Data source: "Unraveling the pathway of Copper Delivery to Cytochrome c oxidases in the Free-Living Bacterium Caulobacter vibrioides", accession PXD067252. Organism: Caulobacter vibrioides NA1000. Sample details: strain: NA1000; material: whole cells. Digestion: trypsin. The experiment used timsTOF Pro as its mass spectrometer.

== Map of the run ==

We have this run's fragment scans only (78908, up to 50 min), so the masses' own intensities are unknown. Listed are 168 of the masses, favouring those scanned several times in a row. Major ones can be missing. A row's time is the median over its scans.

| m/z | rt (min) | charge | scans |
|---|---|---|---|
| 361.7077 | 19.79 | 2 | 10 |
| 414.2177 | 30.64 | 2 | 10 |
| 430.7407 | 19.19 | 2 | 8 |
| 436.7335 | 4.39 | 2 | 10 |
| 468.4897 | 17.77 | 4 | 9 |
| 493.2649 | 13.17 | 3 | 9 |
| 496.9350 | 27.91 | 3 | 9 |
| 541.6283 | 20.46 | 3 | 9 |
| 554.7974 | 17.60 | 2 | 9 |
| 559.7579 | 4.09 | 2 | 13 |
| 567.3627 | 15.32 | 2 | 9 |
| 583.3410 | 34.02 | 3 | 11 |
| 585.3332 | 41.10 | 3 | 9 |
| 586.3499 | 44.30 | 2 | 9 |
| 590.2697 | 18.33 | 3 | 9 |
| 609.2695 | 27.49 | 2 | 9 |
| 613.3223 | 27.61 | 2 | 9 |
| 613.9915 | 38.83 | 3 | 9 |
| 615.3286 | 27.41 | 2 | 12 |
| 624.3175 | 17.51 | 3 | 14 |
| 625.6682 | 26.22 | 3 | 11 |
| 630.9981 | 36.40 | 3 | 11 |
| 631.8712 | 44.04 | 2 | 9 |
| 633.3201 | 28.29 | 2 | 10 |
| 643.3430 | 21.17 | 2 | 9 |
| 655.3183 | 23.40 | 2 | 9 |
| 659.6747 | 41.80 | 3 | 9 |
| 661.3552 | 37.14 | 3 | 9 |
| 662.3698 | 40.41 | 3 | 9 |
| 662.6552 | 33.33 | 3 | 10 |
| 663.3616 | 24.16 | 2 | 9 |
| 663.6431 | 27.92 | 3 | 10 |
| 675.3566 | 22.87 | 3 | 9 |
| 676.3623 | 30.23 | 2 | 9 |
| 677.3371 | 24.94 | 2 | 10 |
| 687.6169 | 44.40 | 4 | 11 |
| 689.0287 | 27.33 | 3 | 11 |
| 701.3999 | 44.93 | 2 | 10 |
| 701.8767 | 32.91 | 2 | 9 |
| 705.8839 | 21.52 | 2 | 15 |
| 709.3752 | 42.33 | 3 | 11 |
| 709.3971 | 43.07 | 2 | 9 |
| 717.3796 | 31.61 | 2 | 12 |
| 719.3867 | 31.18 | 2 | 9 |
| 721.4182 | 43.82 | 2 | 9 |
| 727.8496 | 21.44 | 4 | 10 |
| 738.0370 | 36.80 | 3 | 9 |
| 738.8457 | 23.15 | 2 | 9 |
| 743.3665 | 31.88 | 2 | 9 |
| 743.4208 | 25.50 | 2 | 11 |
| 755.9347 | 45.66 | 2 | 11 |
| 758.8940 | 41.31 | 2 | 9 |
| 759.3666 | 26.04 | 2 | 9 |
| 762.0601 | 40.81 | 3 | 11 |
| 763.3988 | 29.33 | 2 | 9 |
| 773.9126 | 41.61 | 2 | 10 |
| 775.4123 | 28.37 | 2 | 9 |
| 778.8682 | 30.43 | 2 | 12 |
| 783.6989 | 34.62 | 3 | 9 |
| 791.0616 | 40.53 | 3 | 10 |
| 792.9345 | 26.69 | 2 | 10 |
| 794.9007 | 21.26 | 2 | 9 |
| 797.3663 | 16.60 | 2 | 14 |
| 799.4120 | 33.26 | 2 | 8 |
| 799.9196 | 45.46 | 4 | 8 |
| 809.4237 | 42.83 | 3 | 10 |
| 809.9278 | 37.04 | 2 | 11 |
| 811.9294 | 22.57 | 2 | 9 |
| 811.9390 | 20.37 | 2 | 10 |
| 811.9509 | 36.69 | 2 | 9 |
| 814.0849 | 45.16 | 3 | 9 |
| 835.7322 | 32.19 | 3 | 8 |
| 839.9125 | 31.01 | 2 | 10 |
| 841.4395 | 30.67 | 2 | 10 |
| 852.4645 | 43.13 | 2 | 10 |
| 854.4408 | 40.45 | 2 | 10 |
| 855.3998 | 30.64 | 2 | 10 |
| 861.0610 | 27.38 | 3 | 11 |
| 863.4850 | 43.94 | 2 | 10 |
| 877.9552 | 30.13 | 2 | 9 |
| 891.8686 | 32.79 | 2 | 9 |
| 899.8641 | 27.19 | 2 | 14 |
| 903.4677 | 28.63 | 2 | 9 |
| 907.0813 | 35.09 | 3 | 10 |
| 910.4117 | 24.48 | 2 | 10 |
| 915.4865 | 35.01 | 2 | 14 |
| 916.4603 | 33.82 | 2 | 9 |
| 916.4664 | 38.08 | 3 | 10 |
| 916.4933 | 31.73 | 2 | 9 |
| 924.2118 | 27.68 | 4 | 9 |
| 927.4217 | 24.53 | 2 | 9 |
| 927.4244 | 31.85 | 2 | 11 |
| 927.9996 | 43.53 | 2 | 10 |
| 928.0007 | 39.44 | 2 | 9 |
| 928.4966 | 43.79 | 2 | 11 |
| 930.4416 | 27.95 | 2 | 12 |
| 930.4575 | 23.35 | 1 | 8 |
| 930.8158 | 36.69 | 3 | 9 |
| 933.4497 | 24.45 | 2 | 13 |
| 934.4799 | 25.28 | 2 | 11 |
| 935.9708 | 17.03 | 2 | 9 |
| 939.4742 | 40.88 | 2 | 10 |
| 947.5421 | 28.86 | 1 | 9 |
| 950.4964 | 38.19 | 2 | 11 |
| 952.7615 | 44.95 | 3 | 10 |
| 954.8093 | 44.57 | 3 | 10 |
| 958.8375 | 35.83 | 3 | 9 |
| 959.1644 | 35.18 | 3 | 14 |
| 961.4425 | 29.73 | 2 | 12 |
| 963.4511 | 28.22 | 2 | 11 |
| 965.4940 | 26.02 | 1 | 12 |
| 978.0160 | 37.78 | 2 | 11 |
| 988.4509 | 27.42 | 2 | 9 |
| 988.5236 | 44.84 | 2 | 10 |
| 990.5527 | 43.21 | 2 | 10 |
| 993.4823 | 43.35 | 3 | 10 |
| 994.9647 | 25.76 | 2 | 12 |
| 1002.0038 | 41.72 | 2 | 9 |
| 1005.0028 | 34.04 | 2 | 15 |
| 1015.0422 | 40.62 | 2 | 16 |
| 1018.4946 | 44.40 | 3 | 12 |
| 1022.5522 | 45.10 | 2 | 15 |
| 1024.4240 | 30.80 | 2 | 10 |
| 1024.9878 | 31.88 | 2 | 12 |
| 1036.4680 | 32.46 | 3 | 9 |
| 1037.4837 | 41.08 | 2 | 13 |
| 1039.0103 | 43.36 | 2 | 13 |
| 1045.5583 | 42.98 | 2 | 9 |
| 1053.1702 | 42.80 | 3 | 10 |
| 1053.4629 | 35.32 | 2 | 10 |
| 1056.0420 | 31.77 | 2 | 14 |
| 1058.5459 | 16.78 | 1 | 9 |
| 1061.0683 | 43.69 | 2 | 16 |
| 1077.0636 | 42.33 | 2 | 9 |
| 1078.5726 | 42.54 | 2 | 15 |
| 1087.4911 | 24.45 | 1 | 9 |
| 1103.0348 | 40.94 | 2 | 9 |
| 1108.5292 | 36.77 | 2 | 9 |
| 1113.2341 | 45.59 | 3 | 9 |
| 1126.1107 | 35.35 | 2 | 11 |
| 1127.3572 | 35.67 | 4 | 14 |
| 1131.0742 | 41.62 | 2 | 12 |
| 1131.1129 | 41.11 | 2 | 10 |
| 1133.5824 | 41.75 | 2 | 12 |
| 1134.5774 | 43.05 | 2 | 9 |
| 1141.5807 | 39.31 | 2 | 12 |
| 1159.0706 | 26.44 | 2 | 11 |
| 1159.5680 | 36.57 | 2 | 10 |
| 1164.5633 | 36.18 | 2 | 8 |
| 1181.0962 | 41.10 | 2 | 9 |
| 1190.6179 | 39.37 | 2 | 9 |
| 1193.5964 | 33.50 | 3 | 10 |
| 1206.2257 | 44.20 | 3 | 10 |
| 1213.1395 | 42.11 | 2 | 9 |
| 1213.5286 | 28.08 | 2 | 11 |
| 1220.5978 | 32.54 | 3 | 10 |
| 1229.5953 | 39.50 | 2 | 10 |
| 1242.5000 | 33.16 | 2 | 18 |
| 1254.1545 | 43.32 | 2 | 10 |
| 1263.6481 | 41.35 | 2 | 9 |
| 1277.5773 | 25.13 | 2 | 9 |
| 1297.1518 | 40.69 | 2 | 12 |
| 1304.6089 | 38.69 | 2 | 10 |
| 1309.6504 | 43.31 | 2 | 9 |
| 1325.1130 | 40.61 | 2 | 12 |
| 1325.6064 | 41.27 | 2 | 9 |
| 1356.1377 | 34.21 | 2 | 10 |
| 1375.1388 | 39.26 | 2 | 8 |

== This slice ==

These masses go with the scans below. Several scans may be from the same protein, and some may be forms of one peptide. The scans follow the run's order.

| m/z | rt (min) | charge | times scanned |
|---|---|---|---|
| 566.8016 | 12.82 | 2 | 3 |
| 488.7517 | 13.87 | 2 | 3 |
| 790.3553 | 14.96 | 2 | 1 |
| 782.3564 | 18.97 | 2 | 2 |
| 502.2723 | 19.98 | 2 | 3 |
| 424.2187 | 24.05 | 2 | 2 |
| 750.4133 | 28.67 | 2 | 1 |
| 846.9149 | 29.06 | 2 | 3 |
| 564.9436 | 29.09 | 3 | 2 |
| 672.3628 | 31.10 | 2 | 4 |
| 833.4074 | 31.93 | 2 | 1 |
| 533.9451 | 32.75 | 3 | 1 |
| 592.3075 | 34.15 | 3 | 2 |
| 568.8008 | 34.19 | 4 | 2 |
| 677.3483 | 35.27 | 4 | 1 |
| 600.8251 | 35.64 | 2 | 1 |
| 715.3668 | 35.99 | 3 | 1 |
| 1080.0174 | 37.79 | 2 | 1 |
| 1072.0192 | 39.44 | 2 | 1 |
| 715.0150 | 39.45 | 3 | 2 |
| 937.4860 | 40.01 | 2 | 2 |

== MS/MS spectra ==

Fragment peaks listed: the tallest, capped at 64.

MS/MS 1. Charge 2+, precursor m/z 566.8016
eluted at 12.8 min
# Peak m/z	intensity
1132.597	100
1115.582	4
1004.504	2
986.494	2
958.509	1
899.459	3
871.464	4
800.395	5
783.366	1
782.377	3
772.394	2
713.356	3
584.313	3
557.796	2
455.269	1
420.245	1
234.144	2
Fragment matches: 234.144 [y2 +SK]; 420.245 [y4 +SV]; 455.269 [b4]; 584.313 [b5 +E]; 713.356 [b6 +E]; 800.395 [b7 +S]; 899.459 [b8 +V]; 986.494 [b9 +S]; 782.377 [b7-H2O]; 783.366 [b7-NH3]; 772.394 [a7]; 871.464 [a8]; 557.796 [precursor-H2O²⁺]; 1132.597 [precursor]
Rank 1: RIANEESVSK
P(correct): 99%
Next best: none found
Source protein: Ribose-phosphate pyrophosphokinase (prs, B8GZV1)

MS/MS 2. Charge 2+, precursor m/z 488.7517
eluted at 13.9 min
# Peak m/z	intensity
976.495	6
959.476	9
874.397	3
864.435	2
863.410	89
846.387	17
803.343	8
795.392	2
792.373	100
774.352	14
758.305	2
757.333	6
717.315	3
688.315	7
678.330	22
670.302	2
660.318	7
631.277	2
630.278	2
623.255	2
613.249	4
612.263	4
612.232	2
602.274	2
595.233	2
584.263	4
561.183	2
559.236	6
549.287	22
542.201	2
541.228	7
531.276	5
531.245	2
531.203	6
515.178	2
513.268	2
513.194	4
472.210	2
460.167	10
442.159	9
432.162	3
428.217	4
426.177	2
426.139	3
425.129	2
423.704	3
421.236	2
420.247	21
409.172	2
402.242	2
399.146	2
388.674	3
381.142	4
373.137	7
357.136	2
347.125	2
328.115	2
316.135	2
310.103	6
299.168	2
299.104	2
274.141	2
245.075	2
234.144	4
Against scan 1, the neutral mass is about 156.10 Da lighter. Recurring here: scan 1's y2 and y4. Shifted by that mass: that scan's b4 to 299.168 (b3 here), b5 to 428.217 (b4 here).
Fragment matches: 234.144 [y2 +SK]; 420.247 [y4 +SV]; 549.287 [y5 +E]; 678.330 [y6 +E]; 792.373 [y7 +N]; 863.410 [y8 +A]; 299.168 [b3 +IAN]; 428.217 [b4 +E]; 531.276 [y5-H2O]; 660.318 [y6-H2O]; 846.387 [y8-NH3]; 976.495 [precursor]; 274.141 [int SVS]; 373.137 [int NEE]; 460.167 [int NEES]
Rank 1: IANEESVSK
P(correct): 99%
Next best: none found
Source protein: Ribose-phosphate pyrophosphokinase (prs, B8GZV1)

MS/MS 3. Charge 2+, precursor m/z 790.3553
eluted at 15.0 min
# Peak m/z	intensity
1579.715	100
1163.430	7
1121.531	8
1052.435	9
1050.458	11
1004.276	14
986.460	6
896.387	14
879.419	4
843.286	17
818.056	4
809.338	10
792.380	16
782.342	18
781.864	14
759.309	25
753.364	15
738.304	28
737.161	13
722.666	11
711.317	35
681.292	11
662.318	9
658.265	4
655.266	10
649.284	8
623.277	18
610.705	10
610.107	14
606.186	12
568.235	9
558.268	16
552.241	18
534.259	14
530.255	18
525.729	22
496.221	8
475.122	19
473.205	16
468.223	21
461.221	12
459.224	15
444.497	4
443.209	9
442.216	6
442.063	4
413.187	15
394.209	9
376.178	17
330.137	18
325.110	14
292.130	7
Fragment matches: 376.178 [y4]; 534.259 [y6 +SA]; 681.292 [y7 +M[Oxidation]]; 738.304 [y8 +G]; 809.338 [y9 +A]; 896.387 [y10 +S]; 1050.458 [y12 +GP]; 525.729 [y12²⁺]; 711.317 [y16²⁺]; 459.224 [b5]; 530.255 [b6 +A]; 552.241 [y13-H2O²⁺]; 753.364 [b9-H2O]; 330.137 [int SNAG]
Rank 1: ASVSNAGPSAGM[Oxidation]SADGGK
P(correct): 99%
Next best: none found
Source protein: Glucose/fructose transport protein (CCNA_00857, A0A0H3C6H3)

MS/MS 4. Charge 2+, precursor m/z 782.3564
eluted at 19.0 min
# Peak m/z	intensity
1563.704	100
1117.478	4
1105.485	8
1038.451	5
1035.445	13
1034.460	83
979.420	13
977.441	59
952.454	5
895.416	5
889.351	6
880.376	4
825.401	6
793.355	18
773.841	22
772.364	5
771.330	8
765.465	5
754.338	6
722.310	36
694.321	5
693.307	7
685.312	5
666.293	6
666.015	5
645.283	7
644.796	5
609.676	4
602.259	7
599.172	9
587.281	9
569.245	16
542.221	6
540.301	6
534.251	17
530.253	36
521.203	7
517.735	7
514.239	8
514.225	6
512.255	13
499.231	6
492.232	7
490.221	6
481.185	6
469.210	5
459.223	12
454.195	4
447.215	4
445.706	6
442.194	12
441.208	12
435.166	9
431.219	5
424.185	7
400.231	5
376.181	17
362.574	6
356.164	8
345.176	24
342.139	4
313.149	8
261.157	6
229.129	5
Compared with scan 3, the neutral mass is about 16.00 Da lighter. Shared peaks include that scan's b5, b6, y4 and y6. Shifted by that mass, divided by the ion's charge: scan 3's y8 to 722.310, y9 to 793.355, y10 to 880.376, y12 to 1034.460, y12²⁺ to 517.735.
Fragment matches: 261.157 [y3 +GGK]; 376.181 [y4 +D]; 447.215 [y5 +A]; 534.251 [y6 +S]; 722.310 [y8 +GM]; 793.355 [y9 +A]; 880.376 [y10 +S]; 977.441 [y11 +P]; 1034.460 [y12 +G]; 517.735 [y12²⁺]; 1105.485 [y13 +A]; 345.176 [b4]; 459.223 [b5 +N]; 530.253 [b6 +A]; 587.281 [b7 +G]; 1117.478 [b13]; 645.283 [y15-NH3²⁺]; 694.321 [y16-H2O²⁺]; 441.208 [b5-H2O]; 442.194 [b5-NH3]; 512.255 [b6-H2O]; 754.338 [b9-NH3]; 773.841 [precursor-NH3²⁺]; 1563.704 [precursor]; 313.149 [int AGPS]
Rank 1: ASVSNAGPSAGMSADGGK
P(correct): 99%
Next best: none found
Source protein: Glucose/fructose transport protein (CCNA_00857, A0A0H3C6H3)

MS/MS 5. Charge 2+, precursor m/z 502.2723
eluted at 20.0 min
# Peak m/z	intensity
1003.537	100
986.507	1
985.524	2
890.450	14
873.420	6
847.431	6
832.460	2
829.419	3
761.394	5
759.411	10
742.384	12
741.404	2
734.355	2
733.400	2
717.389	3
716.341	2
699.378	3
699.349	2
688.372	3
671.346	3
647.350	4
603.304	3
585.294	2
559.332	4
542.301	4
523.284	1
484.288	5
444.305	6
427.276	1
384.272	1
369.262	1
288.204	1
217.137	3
Fragment matches: 444.305 [y3 +IRR]; 559.332 [y4 +D]; 688.372 [y5 +E]; 759.411 [y6 +A]; 890.450 [y7 +M]; 829.419 [b7]; 427.276 [y3-NH3]; 542.301 [y4-NH3]; 671.346 [y5-NH3]; 741.404 [y6-H2O]; 742.384 [y6-NH3]; 873.420 [y7-NH3]; 217.137 [a2]; 1003.537 [precursor]
Rank 1: LMAEDIRR
P(correct): 95%
Next best: none found
Source protein: Ribose-phosphate pyrophosphokinase (prs, B8GZV1)

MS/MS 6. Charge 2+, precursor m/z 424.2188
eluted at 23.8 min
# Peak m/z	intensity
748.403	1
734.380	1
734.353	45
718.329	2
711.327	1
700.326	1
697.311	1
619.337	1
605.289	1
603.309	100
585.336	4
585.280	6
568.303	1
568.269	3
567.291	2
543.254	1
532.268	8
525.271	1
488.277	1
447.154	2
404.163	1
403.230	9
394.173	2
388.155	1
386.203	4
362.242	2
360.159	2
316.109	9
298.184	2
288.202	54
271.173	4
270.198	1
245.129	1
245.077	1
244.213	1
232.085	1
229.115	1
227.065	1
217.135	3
Compared with scan 5, the neutral mass is about 156.11 Da lighter. Shifted by that mass: scan 5's y3 to 288.202 (y2 here), y4 to 403.230 (y3 here), y5 to 532.268 (y4 here), y6 to 603.309 (y5 here), y7 to 734.353 (y6 here).
Fragment matches: 288.202 [y2 +IR]; 403.230 [y3 +D]; 532.268 [y4 +E]; 603.309 [y5 +A]; 734.353 [y6 +M]; 245.129 [b2 +LM]; 271.173 [y2-NH3]; 386.203 [y3-NH3]; 217.135 [a2]; 227.065 [int ED-H2O]; 245.077 [int ED]; 447.154 [int MAED]
Rank 1: LMAEDIR
P(correct): 99%
Next best: none found
Source protein: Ribose-phosphate pyrophosphokinase (prs, B8GZV1)

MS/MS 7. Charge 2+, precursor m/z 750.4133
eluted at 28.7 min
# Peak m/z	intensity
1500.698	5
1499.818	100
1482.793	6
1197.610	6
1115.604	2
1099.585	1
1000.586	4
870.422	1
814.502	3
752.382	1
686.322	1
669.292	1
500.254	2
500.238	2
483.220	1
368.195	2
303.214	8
Fragment matches: 303.214 [y2 +KR]; 814.502 [y7]; 1000.586 [y9 +AD]; 1115.604 [y10 +D]; 500.254 [b4]; 686.322 [b6 +AD]; 870.422 [b8 +LA]; 1197.610 [b11 +IVD]; 368.195 [b3-NH3]; 483.220 [b4-NH3]; 669.292 [b6-NH3]; 1499.818 [precursor]
Rank 1: RLDDADLAIVDKR
P(correct): 90%
Next best: none found
Source protein: Ribose-phosphate pyrophosphokinase (prs, B8GZV1)

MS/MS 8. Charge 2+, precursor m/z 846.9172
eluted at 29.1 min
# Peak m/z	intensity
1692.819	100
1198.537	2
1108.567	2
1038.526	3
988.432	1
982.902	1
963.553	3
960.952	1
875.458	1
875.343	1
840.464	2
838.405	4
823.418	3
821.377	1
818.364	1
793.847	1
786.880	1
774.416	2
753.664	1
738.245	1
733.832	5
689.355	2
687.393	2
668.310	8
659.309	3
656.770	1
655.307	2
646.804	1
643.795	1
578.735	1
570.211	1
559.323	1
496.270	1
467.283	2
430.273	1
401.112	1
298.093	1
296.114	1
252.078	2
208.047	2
Fragment matches: 430.273 [y4]; 559.323 [y5 +E]; 774.416 [y8 +SGA]; 875.458 [y9 +T]; 1038.526 [y10 +Y]; 1198.537 [y11 +C[Carbamidomethyl]]; 668.310 [y12²⁺ +H]; 733.832 [y13²⁺ +M]; 655.307 [b5]; 818.364 [b6 +Y]; 659.309 [y12-H2O²⁺]; 988.432 [b8-H2O]; 838.405 [precursor-NH3²⁺]; 1692.819 [precursor]
Rank 1: ILMHC[Carbamidomethyl]YTSGAELAAR
P(correct): 99%
Next best: none found
Source protein: Mg-dependent Dnase TatD (CCNA_01898, A0A0H3C8G2)

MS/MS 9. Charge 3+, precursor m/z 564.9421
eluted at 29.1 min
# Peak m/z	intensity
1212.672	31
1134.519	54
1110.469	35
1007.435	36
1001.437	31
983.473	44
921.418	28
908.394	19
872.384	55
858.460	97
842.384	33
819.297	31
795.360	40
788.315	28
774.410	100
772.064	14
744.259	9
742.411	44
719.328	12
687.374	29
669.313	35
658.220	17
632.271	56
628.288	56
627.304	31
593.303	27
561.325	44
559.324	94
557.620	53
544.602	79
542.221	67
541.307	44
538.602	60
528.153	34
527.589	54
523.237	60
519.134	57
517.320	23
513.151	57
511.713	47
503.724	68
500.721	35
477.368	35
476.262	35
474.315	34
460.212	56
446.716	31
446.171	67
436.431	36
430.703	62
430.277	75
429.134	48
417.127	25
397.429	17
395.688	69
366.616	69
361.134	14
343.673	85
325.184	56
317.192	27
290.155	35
Same neutral mass as scan 8, at another charge and at about the same time. Shared peaks include that scan's y4, y5 and y8.
Fragment matches: 317.192 [y3 +AAR]; 430.277 [y4 +L]; 559.324 [y5 +E]; 687.374 [y7 +GA]; 774.410 [y8 +S]; 460.212 [b7²⁺]; 503.724 [b8²⁺ +S]; 1134.519 [b10 +GA]; 632.271 [b11²⁺ +E]; 541.307 [y5-H2O]; 523.237 [b9-H2O²⁺]; 429.134 [int MHC[Carbamidomethyl]]; 542.221 [int LMHC[Carbamidomethyl]]
Rank 1: ILMHC[Carbamidomethyl]YTSGAELAAR
P(correct): 90%
Next best: none found
Source protein: Mg-dependent Dnase TatD (CCNA_01898, A0A0H3C8G2)

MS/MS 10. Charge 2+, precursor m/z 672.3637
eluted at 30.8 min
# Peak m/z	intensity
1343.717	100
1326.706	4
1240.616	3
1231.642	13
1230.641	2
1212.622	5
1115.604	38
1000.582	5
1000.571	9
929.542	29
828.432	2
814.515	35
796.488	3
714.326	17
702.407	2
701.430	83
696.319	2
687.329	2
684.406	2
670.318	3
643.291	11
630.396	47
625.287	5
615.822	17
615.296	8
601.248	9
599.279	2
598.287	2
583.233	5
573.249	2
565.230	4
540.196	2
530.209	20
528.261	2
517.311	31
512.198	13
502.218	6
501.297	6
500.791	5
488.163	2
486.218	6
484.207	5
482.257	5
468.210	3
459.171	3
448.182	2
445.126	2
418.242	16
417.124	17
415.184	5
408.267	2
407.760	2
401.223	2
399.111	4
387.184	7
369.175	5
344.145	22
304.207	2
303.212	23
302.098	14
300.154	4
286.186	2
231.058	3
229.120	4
Relative to scan 7, the neutral mass is about 156.10 Da lighter. Shared peaks include that scan's y2, y7, y9 and y10. Moved by the same mass: scan 7's b4 to 344.145 (b3 here), b8 to 714.326 (b7 here).
Fragment matches: 303.212 [y2 +KR]; 418.242 [y3 +D]; 517.311 [y4 +V]; 630.396 [y5 +I]; 701.430 [y6 +A]; 814.515 [y7 +L]; 407.760 [y7²⁺]; 929.542 [y8 +D]; 1000.582 [y9 +A]; 500.791 [y9²⁺]; 1115.604 [y10 +D]; 1230.641 [y11 +D]; 615.822 [y11²⁺]; 229.120 [b2 +LD]; 344.145 [b3 +D]; 415.184 [b4 +A]; 530.209 [b5 +D]; 643.291 [b6 +L]; 714.326 [b7 +A]; 286.186 [y2-NH3]; 684.406 [y6-NH3]; 1212.622 [y11-H2O]; 512.198 [b5-H2O]; 625.287 [b6-H2O]; 696.319 [b7-H2O]; 502.218 [a5]; 615.296 [a6]; 1343.717 [precursor]; 300.154 [int ADL]; 302.098 [int DDA]; 417.124 [int DDAD]; 501.297 [y9²⁺ M+1]
Rank 1: LDDADLAIVDKR
P(correct): 99%
Next best: none found
Source protein: Ribose-phosphate pyrophosphokinase (prs, B8GZV1)

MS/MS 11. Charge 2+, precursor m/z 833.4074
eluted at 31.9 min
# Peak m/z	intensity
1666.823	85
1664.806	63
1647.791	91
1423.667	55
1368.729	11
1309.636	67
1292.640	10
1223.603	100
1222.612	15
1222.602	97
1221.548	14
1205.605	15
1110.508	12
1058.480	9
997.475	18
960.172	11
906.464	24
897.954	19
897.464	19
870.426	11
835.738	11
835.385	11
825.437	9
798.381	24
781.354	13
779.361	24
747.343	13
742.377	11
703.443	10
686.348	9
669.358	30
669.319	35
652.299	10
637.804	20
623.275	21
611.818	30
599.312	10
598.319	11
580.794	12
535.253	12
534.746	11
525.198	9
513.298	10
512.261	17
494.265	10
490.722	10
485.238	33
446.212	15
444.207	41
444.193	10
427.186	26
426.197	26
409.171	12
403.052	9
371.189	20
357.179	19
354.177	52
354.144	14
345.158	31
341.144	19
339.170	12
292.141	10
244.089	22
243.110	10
Fragment matches: 535.253 [y4]; 534.746 [y9²⁺]; 1309.636 [y12 +AGI]; 357.179 [b3 +ARE]; 485.238 [b5 +AG]; 598.319 [b6 +I]; 669.358 [b7 +A]; 490.722 [y8-NH3²⁺]; 1221.548 [y11-NH3]; 339.170 [b3-H2O]
Rank 1: AREAGIAMMVTIC[Carbamidomethyl]DK
P(correct): 90%
Next best: none found
Source protein: Mg-dependent Dnase TatD (CCNA_01898, A0A0H3C8G2)

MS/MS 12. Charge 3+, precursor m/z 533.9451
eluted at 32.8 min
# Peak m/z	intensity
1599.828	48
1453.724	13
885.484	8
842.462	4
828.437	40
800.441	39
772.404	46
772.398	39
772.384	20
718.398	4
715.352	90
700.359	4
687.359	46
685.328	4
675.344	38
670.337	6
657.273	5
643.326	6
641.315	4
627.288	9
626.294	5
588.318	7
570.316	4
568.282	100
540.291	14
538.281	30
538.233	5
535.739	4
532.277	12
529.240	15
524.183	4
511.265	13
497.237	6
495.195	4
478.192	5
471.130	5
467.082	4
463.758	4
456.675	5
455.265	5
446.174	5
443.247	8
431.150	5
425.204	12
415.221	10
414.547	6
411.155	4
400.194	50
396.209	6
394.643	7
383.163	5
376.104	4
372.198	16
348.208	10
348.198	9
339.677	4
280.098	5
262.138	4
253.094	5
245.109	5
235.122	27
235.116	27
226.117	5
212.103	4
Fragment matches: 262.138 [y2 +DK]; 425.204 [y3 +Y]; 538.281 [y4 +I]; 675.344 [y5 +H]; 772.398 [y6 +P]; 885.484 [y7 +L]; 443.247 [y7²⁺]; 400.194 [b3 +RNE]; 568.282 [b5 +PA]; 715.352 [b6 +F]; 828.437 [b7 +L]; 588.318 [b10²⁺ +PHI]; 1453.724 [b12 +YD]; 245.109 [y2-NH3]; 383.163 [b3-NH3]; 372.198 [a3]; 540.291 [a5]; 687.359 [a6]; 800.441 [a7]; 1599.828 [precursor]; 511.265 [int PHIY]; 529.240 [int HIYD]; 626.294 [int PHIYD]
Rank 1: RNEPAFLPHIYDK
P(correct): 99%
Next best: none found
Source protein: Mg-dependent Dnase TatD (CCNA_01898, A0A0H3C8G2)

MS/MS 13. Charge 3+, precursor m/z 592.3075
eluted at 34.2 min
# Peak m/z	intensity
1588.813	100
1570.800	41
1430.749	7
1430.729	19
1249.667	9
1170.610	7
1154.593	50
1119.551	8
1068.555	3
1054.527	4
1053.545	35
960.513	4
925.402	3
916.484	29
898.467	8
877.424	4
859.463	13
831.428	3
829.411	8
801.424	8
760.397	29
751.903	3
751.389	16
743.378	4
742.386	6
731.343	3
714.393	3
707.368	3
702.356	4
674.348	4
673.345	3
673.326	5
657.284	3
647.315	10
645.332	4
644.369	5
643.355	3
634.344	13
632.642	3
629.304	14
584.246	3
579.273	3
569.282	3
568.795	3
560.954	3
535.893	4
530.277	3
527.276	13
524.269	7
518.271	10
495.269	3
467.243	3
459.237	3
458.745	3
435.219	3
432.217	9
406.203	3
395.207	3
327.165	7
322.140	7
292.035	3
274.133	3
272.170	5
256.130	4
Fragment matches: 432.217 [y4]; 647.315 [y7 +SGA]; 760.397 [y8 +L]; 859.463 [y9 +V]; 916.484 [y10 +G]; 458.745 [y10²⁺]; 1053.545 [y11 +H]; 527.276 [y11²⁺]; 1154.593 [y12 +T]; 634.344 [y13²⁺ +I]; 1430.729 [y14 +Y]; 751.389 [y15²⁺ +A]; 1588.813 [y16 +S]; 530.277 [y16³⁺]; 743.378 [b16²⁺]; 629.304 [y7-H2O]; 742.386 [y8-H2O]; 898.467 [y10-H2O]; 518.271 [y11-H2O²⁺]; 568.795 [y12-H2O²⁺]; 569.282 [y12-NH3²⁺]; 1249.667 [y13-H2O]; 707.368 [y14-NH3²⁺]; 1570.800 [y16-H2O]; 256.130 [b3-H2O]; 327.165 [b4-H2O]; 322.140 [int SAY]; 395.207 [int THGV]
Rank 1: SVSAYITHGVLSGAAADR
P(correct): 99%
Next best: none found
Source protein: Ribose-phosphate pyrophosphokinase (prs, B8GZV1)

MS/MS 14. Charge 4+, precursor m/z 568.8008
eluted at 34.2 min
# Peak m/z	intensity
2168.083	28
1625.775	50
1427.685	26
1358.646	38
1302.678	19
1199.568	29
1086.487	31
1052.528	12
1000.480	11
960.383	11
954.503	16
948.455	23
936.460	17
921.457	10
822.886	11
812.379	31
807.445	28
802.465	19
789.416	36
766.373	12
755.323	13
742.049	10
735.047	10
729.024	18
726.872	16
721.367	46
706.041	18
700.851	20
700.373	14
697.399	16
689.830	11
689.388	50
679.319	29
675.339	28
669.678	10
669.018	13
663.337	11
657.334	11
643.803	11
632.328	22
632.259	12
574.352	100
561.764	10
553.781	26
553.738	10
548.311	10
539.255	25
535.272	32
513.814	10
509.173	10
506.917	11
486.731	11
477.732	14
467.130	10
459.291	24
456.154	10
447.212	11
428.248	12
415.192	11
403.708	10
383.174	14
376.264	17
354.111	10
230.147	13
Fragment matches: 574.352 [y5]; 689.388 [y6 +D]; 802.465 [y7 +L]; 679.319 [b13²⁺]; 459.291 [y4-H2O]; 230.147 [y4-H2O²⁺]; 726.872 [b14-H2O²⁺]; 428.248 [int PTTK]
Rank 1: ASLSADHKPTFSDLLDPTTKK
P(correct): 60%
Next best: none found
Source protein: Glucose/fructose transport protein (CCNA_00857, A0A0H3C6H3), if the peptide is right

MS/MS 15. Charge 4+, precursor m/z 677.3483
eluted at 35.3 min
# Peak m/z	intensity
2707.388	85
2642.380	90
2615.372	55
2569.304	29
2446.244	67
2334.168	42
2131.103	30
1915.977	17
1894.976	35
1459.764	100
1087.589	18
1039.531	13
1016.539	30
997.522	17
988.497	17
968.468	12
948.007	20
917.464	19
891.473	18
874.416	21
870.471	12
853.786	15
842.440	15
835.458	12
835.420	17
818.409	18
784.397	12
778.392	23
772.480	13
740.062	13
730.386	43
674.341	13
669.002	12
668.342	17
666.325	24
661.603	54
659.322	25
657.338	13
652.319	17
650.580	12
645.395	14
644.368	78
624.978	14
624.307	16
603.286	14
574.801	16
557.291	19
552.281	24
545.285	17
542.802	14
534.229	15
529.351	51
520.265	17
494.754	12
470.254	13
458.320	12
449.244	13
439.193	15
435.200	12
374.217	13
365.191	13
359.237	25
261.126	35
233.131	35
Fragment matches: 359.237 [y3 +IAR]; 529.351 [y5 +AV]; 644.368 [y6 +D]; 772.480 [y7 +K]; 1016.539 [y9 +ED]; 1087.589 [y10 +A]; 1459.764 [y13 +PQF]; 730.386 [y13²⁺]; 1894.976 [y17]; 948.007 [y17²⁺]; 997.522 [y18²⁺ +V]; 2131.103 [y19 +H]; 740.062 [y20³⁺ +S]; 778.392 [y21³⁺ +D]; 2446.244 [y22 +I]; 853.786 [y23³⁺ +L]; 261.126 [b2 +M[Oxidation]L]; 374.217 [b3 +I]; 1039.531 [b9]; 520.265 [b9²⁺]; 624.307 [b11²⁺ +HA]; 870.471 [y8-NH3]; 233.131 [a2]; 365.191 [int NLH]; 439.193 [int DSHV]
Rank 1: M[Oxidation]LIDSHVNLHAPQFAEDKDAVIAR
P(correct): 99%
Next best: none found
Source protein: Mg-dependent Dnase TatD (CCNA_01898, A0A0H3C8G2)

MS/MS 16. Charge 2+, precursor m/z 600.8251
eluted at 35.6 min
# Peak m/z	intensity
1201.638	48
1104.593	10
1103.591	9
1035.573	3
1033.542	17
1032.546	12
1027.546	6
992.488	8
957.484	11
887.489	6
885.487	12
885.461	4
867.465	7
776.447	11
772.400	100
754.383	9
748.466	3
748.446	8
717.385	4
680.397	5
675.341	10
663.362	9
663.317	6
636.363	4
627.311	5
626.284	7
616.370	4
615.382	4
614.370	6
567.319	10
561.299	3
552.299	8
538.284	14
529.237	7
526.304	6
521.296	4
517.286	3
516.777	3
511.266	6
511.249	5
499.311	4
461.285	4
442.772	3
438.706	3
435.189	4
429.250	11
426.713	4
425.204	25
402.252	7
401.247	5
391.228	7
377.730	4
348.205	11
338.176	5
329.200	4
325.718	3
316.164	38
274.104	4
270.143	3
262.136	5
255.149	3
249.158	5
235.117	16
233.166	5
Compared with scan 12, the neutral mass is about 399.18 Da lighter. The peaks in common include that scan's y2, y3, y4, y5, y6 and y7. Moved by the same mass: that scan's b7 to 429.250 (b4 here).
Fragment matches: 262.136 [y2 +DK]; 425.204 [y3 +Y]; 538.284 [y4 +I]; 675.341 [y5 +H]; 338.176 [y5²⁺]; 772.400 [y6 +P]; 885.487 [y7 +L]; 1032.546 [y8 +F]; 516.777 [y8²⁺]; 1103.591 [y9 +A]; 552.299 [y9²⁺]; 316.164 [b3 +PAF]; 429.250 [b4 +L]; 526.304 [b5 +P]; 663.362 [b6 +H]; 776.447 [b7 +I]; 754.383 [y6-H2O]; 867.465 [y7-H2O]; 235.117 [int PH]; 348.205 [int LPH]; 461.285 [int LPHI]; 511.266 [int PHIY]; 529.237 [int HIYD]; 1104.593 [y9 M+1]
Rank 1: PAFLPHIYDK
P(correct): 99%
Next best: none found
Source protein: Mg-dependent Dnase TatD (CCNA_01898, A0A0H3C8G2)

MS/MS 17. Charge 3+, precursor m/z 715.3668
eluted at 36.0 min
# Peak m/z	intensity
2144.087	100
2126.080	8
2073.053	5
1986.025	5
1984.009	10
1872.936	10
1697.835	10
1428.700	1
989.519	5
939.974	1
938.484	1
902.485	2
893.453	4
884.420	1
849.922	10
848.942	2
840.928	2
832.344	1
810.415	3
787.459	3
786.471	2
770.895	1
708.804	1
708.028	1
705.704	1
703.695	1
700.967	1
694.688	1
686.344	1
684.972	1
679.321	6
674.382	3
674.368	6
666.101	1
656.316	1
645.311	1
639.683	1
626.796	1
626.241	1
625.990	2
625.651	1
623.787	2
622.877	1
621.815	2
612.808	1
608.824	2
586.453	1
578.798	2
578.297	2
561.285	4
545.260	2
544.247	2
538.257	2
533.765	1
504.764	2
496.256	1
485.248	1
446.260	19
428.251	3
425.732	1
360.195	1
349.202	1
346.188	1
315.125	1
Fragment matches: 349.202 [y3 +TTK]; 446.260 [y4 +P]; 561.285 [y5 +D]; 674.368 [y6 +L]; 787.459 [y7 +L]; 902.485 [y8 +D]; 989.519 [y9 +S]; 893.453 [y16²⁺]; 1872.936 [y17 +S]; 1986.025 [y18 +L]; 2073.053 [y19 +S]; 545.260 [b6]; 810.415 [b8 +HK]; 504.764 [b10²⁺ +PT]; 578.297 [b11²⁺ +F]; 621.815 [b12²⁺ +S]; 679.321 [b13²⁺ +D]; 849.922 [b16²⁺ +LLD]; 428.251 [y4-H2O]; 1697.835 [y15-NH3]; 848.942 [y15-H2O²⁺]; 612.808 [b12-H2O²⁺]; 840.928 [b16-H2O²⁺]; 939.974 [b18-H2O²⁺]; 2144.087 [precursor]; 578.798 [b11²⁺ M+1]
Rank 1: ASLSADHKPTFSDLLDPTTK
P(correct): 99%
Next best: none found
Source protein: Glucose/fructose transport protein (CCNA_00857, A0A0H3C6H3)

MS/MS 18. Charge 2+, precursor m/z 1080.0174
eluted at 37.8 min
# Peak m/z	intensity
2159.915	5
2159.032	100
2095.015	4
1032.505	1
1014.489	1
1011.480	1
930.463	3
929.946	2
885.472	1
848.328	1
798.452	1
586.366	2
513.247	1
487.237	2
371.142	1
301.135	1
Fragment matches: 586.366 [y6]; 798.452 [y8 +PD]; 885.472 [y9 +S]; 929.946 [y18²⁺]; 1011.480 [y19²⁺ +Y]; 301.135 [b2 +HY]
Rank 1: HYPMGDDLM[Oxidation]VVSPDVGGVVR
P(correct): 70%
Next best: HYPM[Oxidation]GDDLMVVSPDVGGVVR (20%)
Localization is not certain.
Source protein: Ribose-phosphate pyrophosphokinase (prs, B8GZV1)

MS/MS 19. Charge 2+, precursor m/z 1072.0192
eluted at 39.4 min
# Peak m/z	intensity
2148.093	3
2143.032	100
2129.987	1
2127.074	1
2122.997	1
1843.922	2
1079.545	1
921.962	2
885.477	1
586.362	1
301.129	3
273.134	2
Fragment matches: 586.362 [y6]; 885.477 [y9 +SPD]; 921.962 [y18²⁺]; 301.129 [b2 +HY]; 273.134 [a2]; 2143.032 [precursor]
Rank 1: HYPMGDDLMVVSPDVGGVVR
P(correct): 60%
Next best: none found
Source protein: Ribose-phosphate pyrophosphokinase (prs, B8GZV1), if the peptide is right

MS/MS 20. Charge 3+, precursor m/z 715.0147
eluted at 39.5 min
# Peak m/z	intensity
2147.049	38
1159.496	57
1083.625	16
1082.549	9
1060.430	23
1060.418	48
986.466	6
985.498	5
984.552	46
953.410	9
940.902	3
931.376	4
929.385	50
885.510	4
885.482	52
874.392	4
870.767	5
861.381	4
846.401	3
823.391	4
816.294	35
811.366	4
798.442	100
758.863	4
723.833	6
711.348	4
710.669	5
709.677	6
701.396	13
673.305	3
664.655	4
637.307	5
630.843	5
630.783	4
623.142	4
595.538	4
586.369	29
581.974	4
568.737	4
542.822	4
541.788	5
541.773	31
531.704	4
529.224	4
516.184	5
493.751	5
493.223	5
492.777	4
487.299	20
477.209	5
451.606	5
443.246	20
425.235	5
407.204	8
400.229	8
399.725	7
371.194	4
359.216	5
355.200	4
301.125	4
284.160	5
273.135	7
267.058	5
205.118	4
Fragment matches: 487.299 [y5]; 586.369 [y6 +V]; 701.396 [y7 +D]; 798.442 [y8 +P]; 399.725 [y8²⁺]; 885.482 [y9 +S]; 443.246 [y9²⁺]; 984.552 [y10 +V]; 492.777 [y10²⁺]; 1083.625 [y11 +V]; 529.224 [b4]; 816.294 [b7 +GDD]; 929.385 [b8 +L]; 1060.418 [b9 +M]; 1159.496 [b10 +V]; 673.305 [b12²⁺ +VS]; 273.135 [a2]; 284.160 [int VSP]; 400.229 [y8²⁺ M+1]
Rank 1: HYPMGDDLMVVSPDVGGVVR
P(correct): 99%
Next best: none found
Source protein: Ribose-phosphate pyrophosphokinase (prs, B8GZV1)

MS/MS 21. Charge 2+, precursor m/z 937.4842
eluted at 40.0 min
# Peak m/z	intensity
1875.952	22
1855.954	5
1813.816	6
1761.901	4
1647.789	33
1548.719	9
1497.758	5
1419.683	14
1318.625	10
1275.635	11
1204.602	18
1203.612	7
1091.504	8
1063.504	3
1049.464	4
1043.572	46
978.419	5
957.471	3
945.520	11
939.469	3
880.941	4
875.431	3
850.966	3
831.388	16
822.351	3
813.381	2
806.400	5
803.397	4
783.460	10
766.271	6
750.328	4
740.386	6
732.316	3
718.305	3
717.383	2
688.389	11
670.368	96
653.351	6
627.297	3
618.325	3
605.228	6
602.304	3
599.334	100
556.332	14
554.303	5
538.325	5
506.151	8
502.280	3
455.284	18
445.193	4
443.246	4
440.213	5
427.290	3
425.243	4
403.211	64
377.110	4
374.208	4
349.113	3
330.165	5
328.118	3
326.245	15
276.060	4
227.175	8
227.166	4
Fragment matches: 403.211 [y3 +PMR]; 502.280 [y4 +V]; 599.334 [y5 +P]; 670.368 [y6 +A]; 783.460 [y7 +L]; 1043.572 [y9 +PY]; 1203.612 [y10 +C[Carbamidomethyl]]; 602.304 [y10²⁺]; 1318.625 [y11 +D]; 1419.683 [y12 +T]; 1548.719 [y13 +E]; 1647.789 [y14 +V]; 880.941 [y15²⁺ +I]; 227.175 [b2 +II]; 326.245 [b3 +V]; 455.284 [b4 +E]; 556.332 [b5 +T]; 831.388 [b7 +DC[Carbamidomethyl]]; 1091.504 [b9 +PY]; 1204.602 [b10 +L]; 1275.635 [b11 +A]; 538.325 [b5-H2O]; 653.351 [b6-H2O]; 813.381 [b7-H2O]; 427.290 [a4]; 803.397 [a7]; 330.165 [int VET]; 374.208 [int PYL]; 377.110 [int TDC[Carbamidomethyl]]; 445.193 [int VETD]
Rank 1: IIVETDC[Carbamidomethyl]PYLAPVPMR
P(correct): 99%
Next best: none found
Source protein: Mg-dependent Dnase TatD (CCNA_01898, A0A0H3C8G2)

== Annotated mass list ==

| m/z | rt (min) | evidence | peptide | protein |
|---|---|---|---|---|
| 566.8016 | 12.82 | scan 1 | RIANEESVSK | prs |
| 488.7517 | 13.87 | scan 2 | IANEESVSK | prs |
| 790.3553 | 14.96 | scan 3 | ASVSNAGPSAGM[Oxidation]SADGGK | Glucose/fructose transport protein (A0A0H3C6H3) |
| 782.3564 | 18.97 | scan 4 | ASVSNAGPSAGMSADGGK | Glucose/fructose transport protein (A0A0H3C6H3) |
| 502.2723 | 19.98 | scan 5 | LMAEDIRR | prs |
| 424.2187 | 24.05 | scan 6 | LMAEDIR | prs |
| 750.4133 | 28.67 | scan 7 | RLDDADLAIVDKR | prs |
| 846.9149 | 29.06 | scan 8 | ILMHC[Carbamidomethyl]YTSGAELAAR | Mg-dependent Dnase TatD (A0A0H3C8G2) |
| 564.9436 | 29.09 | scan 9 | ILMHC[Carbamidomethyl]YTSGAELAAR | Mg-dependent Dnase TatD (A0A0H3C8G2) |
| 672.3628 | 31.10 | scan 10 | LDDADLAIVDKR | prs |
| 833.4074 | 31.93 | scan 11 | AREAGIAMMVTIC[Carbamidomethyl]DK | Mg-dependent Dnase TatD (A0A0H3C8G2) |
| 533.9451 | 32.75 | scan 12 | RNEPAFLPHIYDK | Mg-dependent Dnase TatD (A0A0H3C8G2) |
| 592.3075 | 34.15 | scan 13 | SVSAYITHGVLSGAAADR | prs |
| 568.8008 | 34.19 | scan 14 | ASLSADHKPTFSDLLDPTTKK (uncertain) | Glucose/fructose transport protein (A0A0H3C6H3), if the peptide is right |
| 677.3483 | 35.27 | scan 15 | M[Oxidation]LIDSHVNLHAPQFAEDKDAVIAR | Mg-dependent Dnase TatD (A0A0H3C8G2) |
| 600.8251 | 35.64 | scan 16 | PAFLPHIYDK | Mg-dependent Dnase TatD (A0A0H3C8G2) |
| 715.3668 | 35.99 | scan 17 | ASLSADHKPTFSDLLDPTTK | Glucose/fructose transport protein (A0A0H3C6H3) |
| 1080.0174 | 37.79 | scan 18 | HYPMGDDLM[Oxidation]VVSPDVGGVVR (site uncertain) | prs |
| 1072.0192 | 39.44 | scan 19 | HYPMGDDLMVVSPDVGGVVR (uncertain) | prs, if the peptide is right |
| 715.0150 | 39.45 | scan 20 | HYPMGDDLMVVSPDVGGVVR | prs |
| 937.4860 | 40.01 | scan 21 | IIVETDC[Carbamidomethyl]PYLAPVPMR | Mg-dependent Dnase TatD (A0A0H3C8G2) |

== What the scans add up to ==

- Scans 1, 2, 5, 6, 7, 10, 13, 18 and 20: 8 peptides of Ribose-phosphate pyrophosphokinase (prs, B8GZV1). These scans cover residues 147-174, 181-193, 241-258 and 300-309 of its 312 residues. Scan 19 may belong here too.
- Scans 3, 4 and 17: 2 peptides of Glucose/fructose transport protein (CCNA_00857, A0A0H3C6H3). These scans cover residues 2-19 and 251-270 of its 478 residues. Scan 14 may belong here too.
- Scans 8, 9, 11, 12, 15, 16 and 21: 6 peptides of Mg-dependent Dnase TatD (CCNA_01898, A0A0H3C8G2). These scans cover residues 4-42, 154-168, 202-217 and 220-232 of its 262 residues.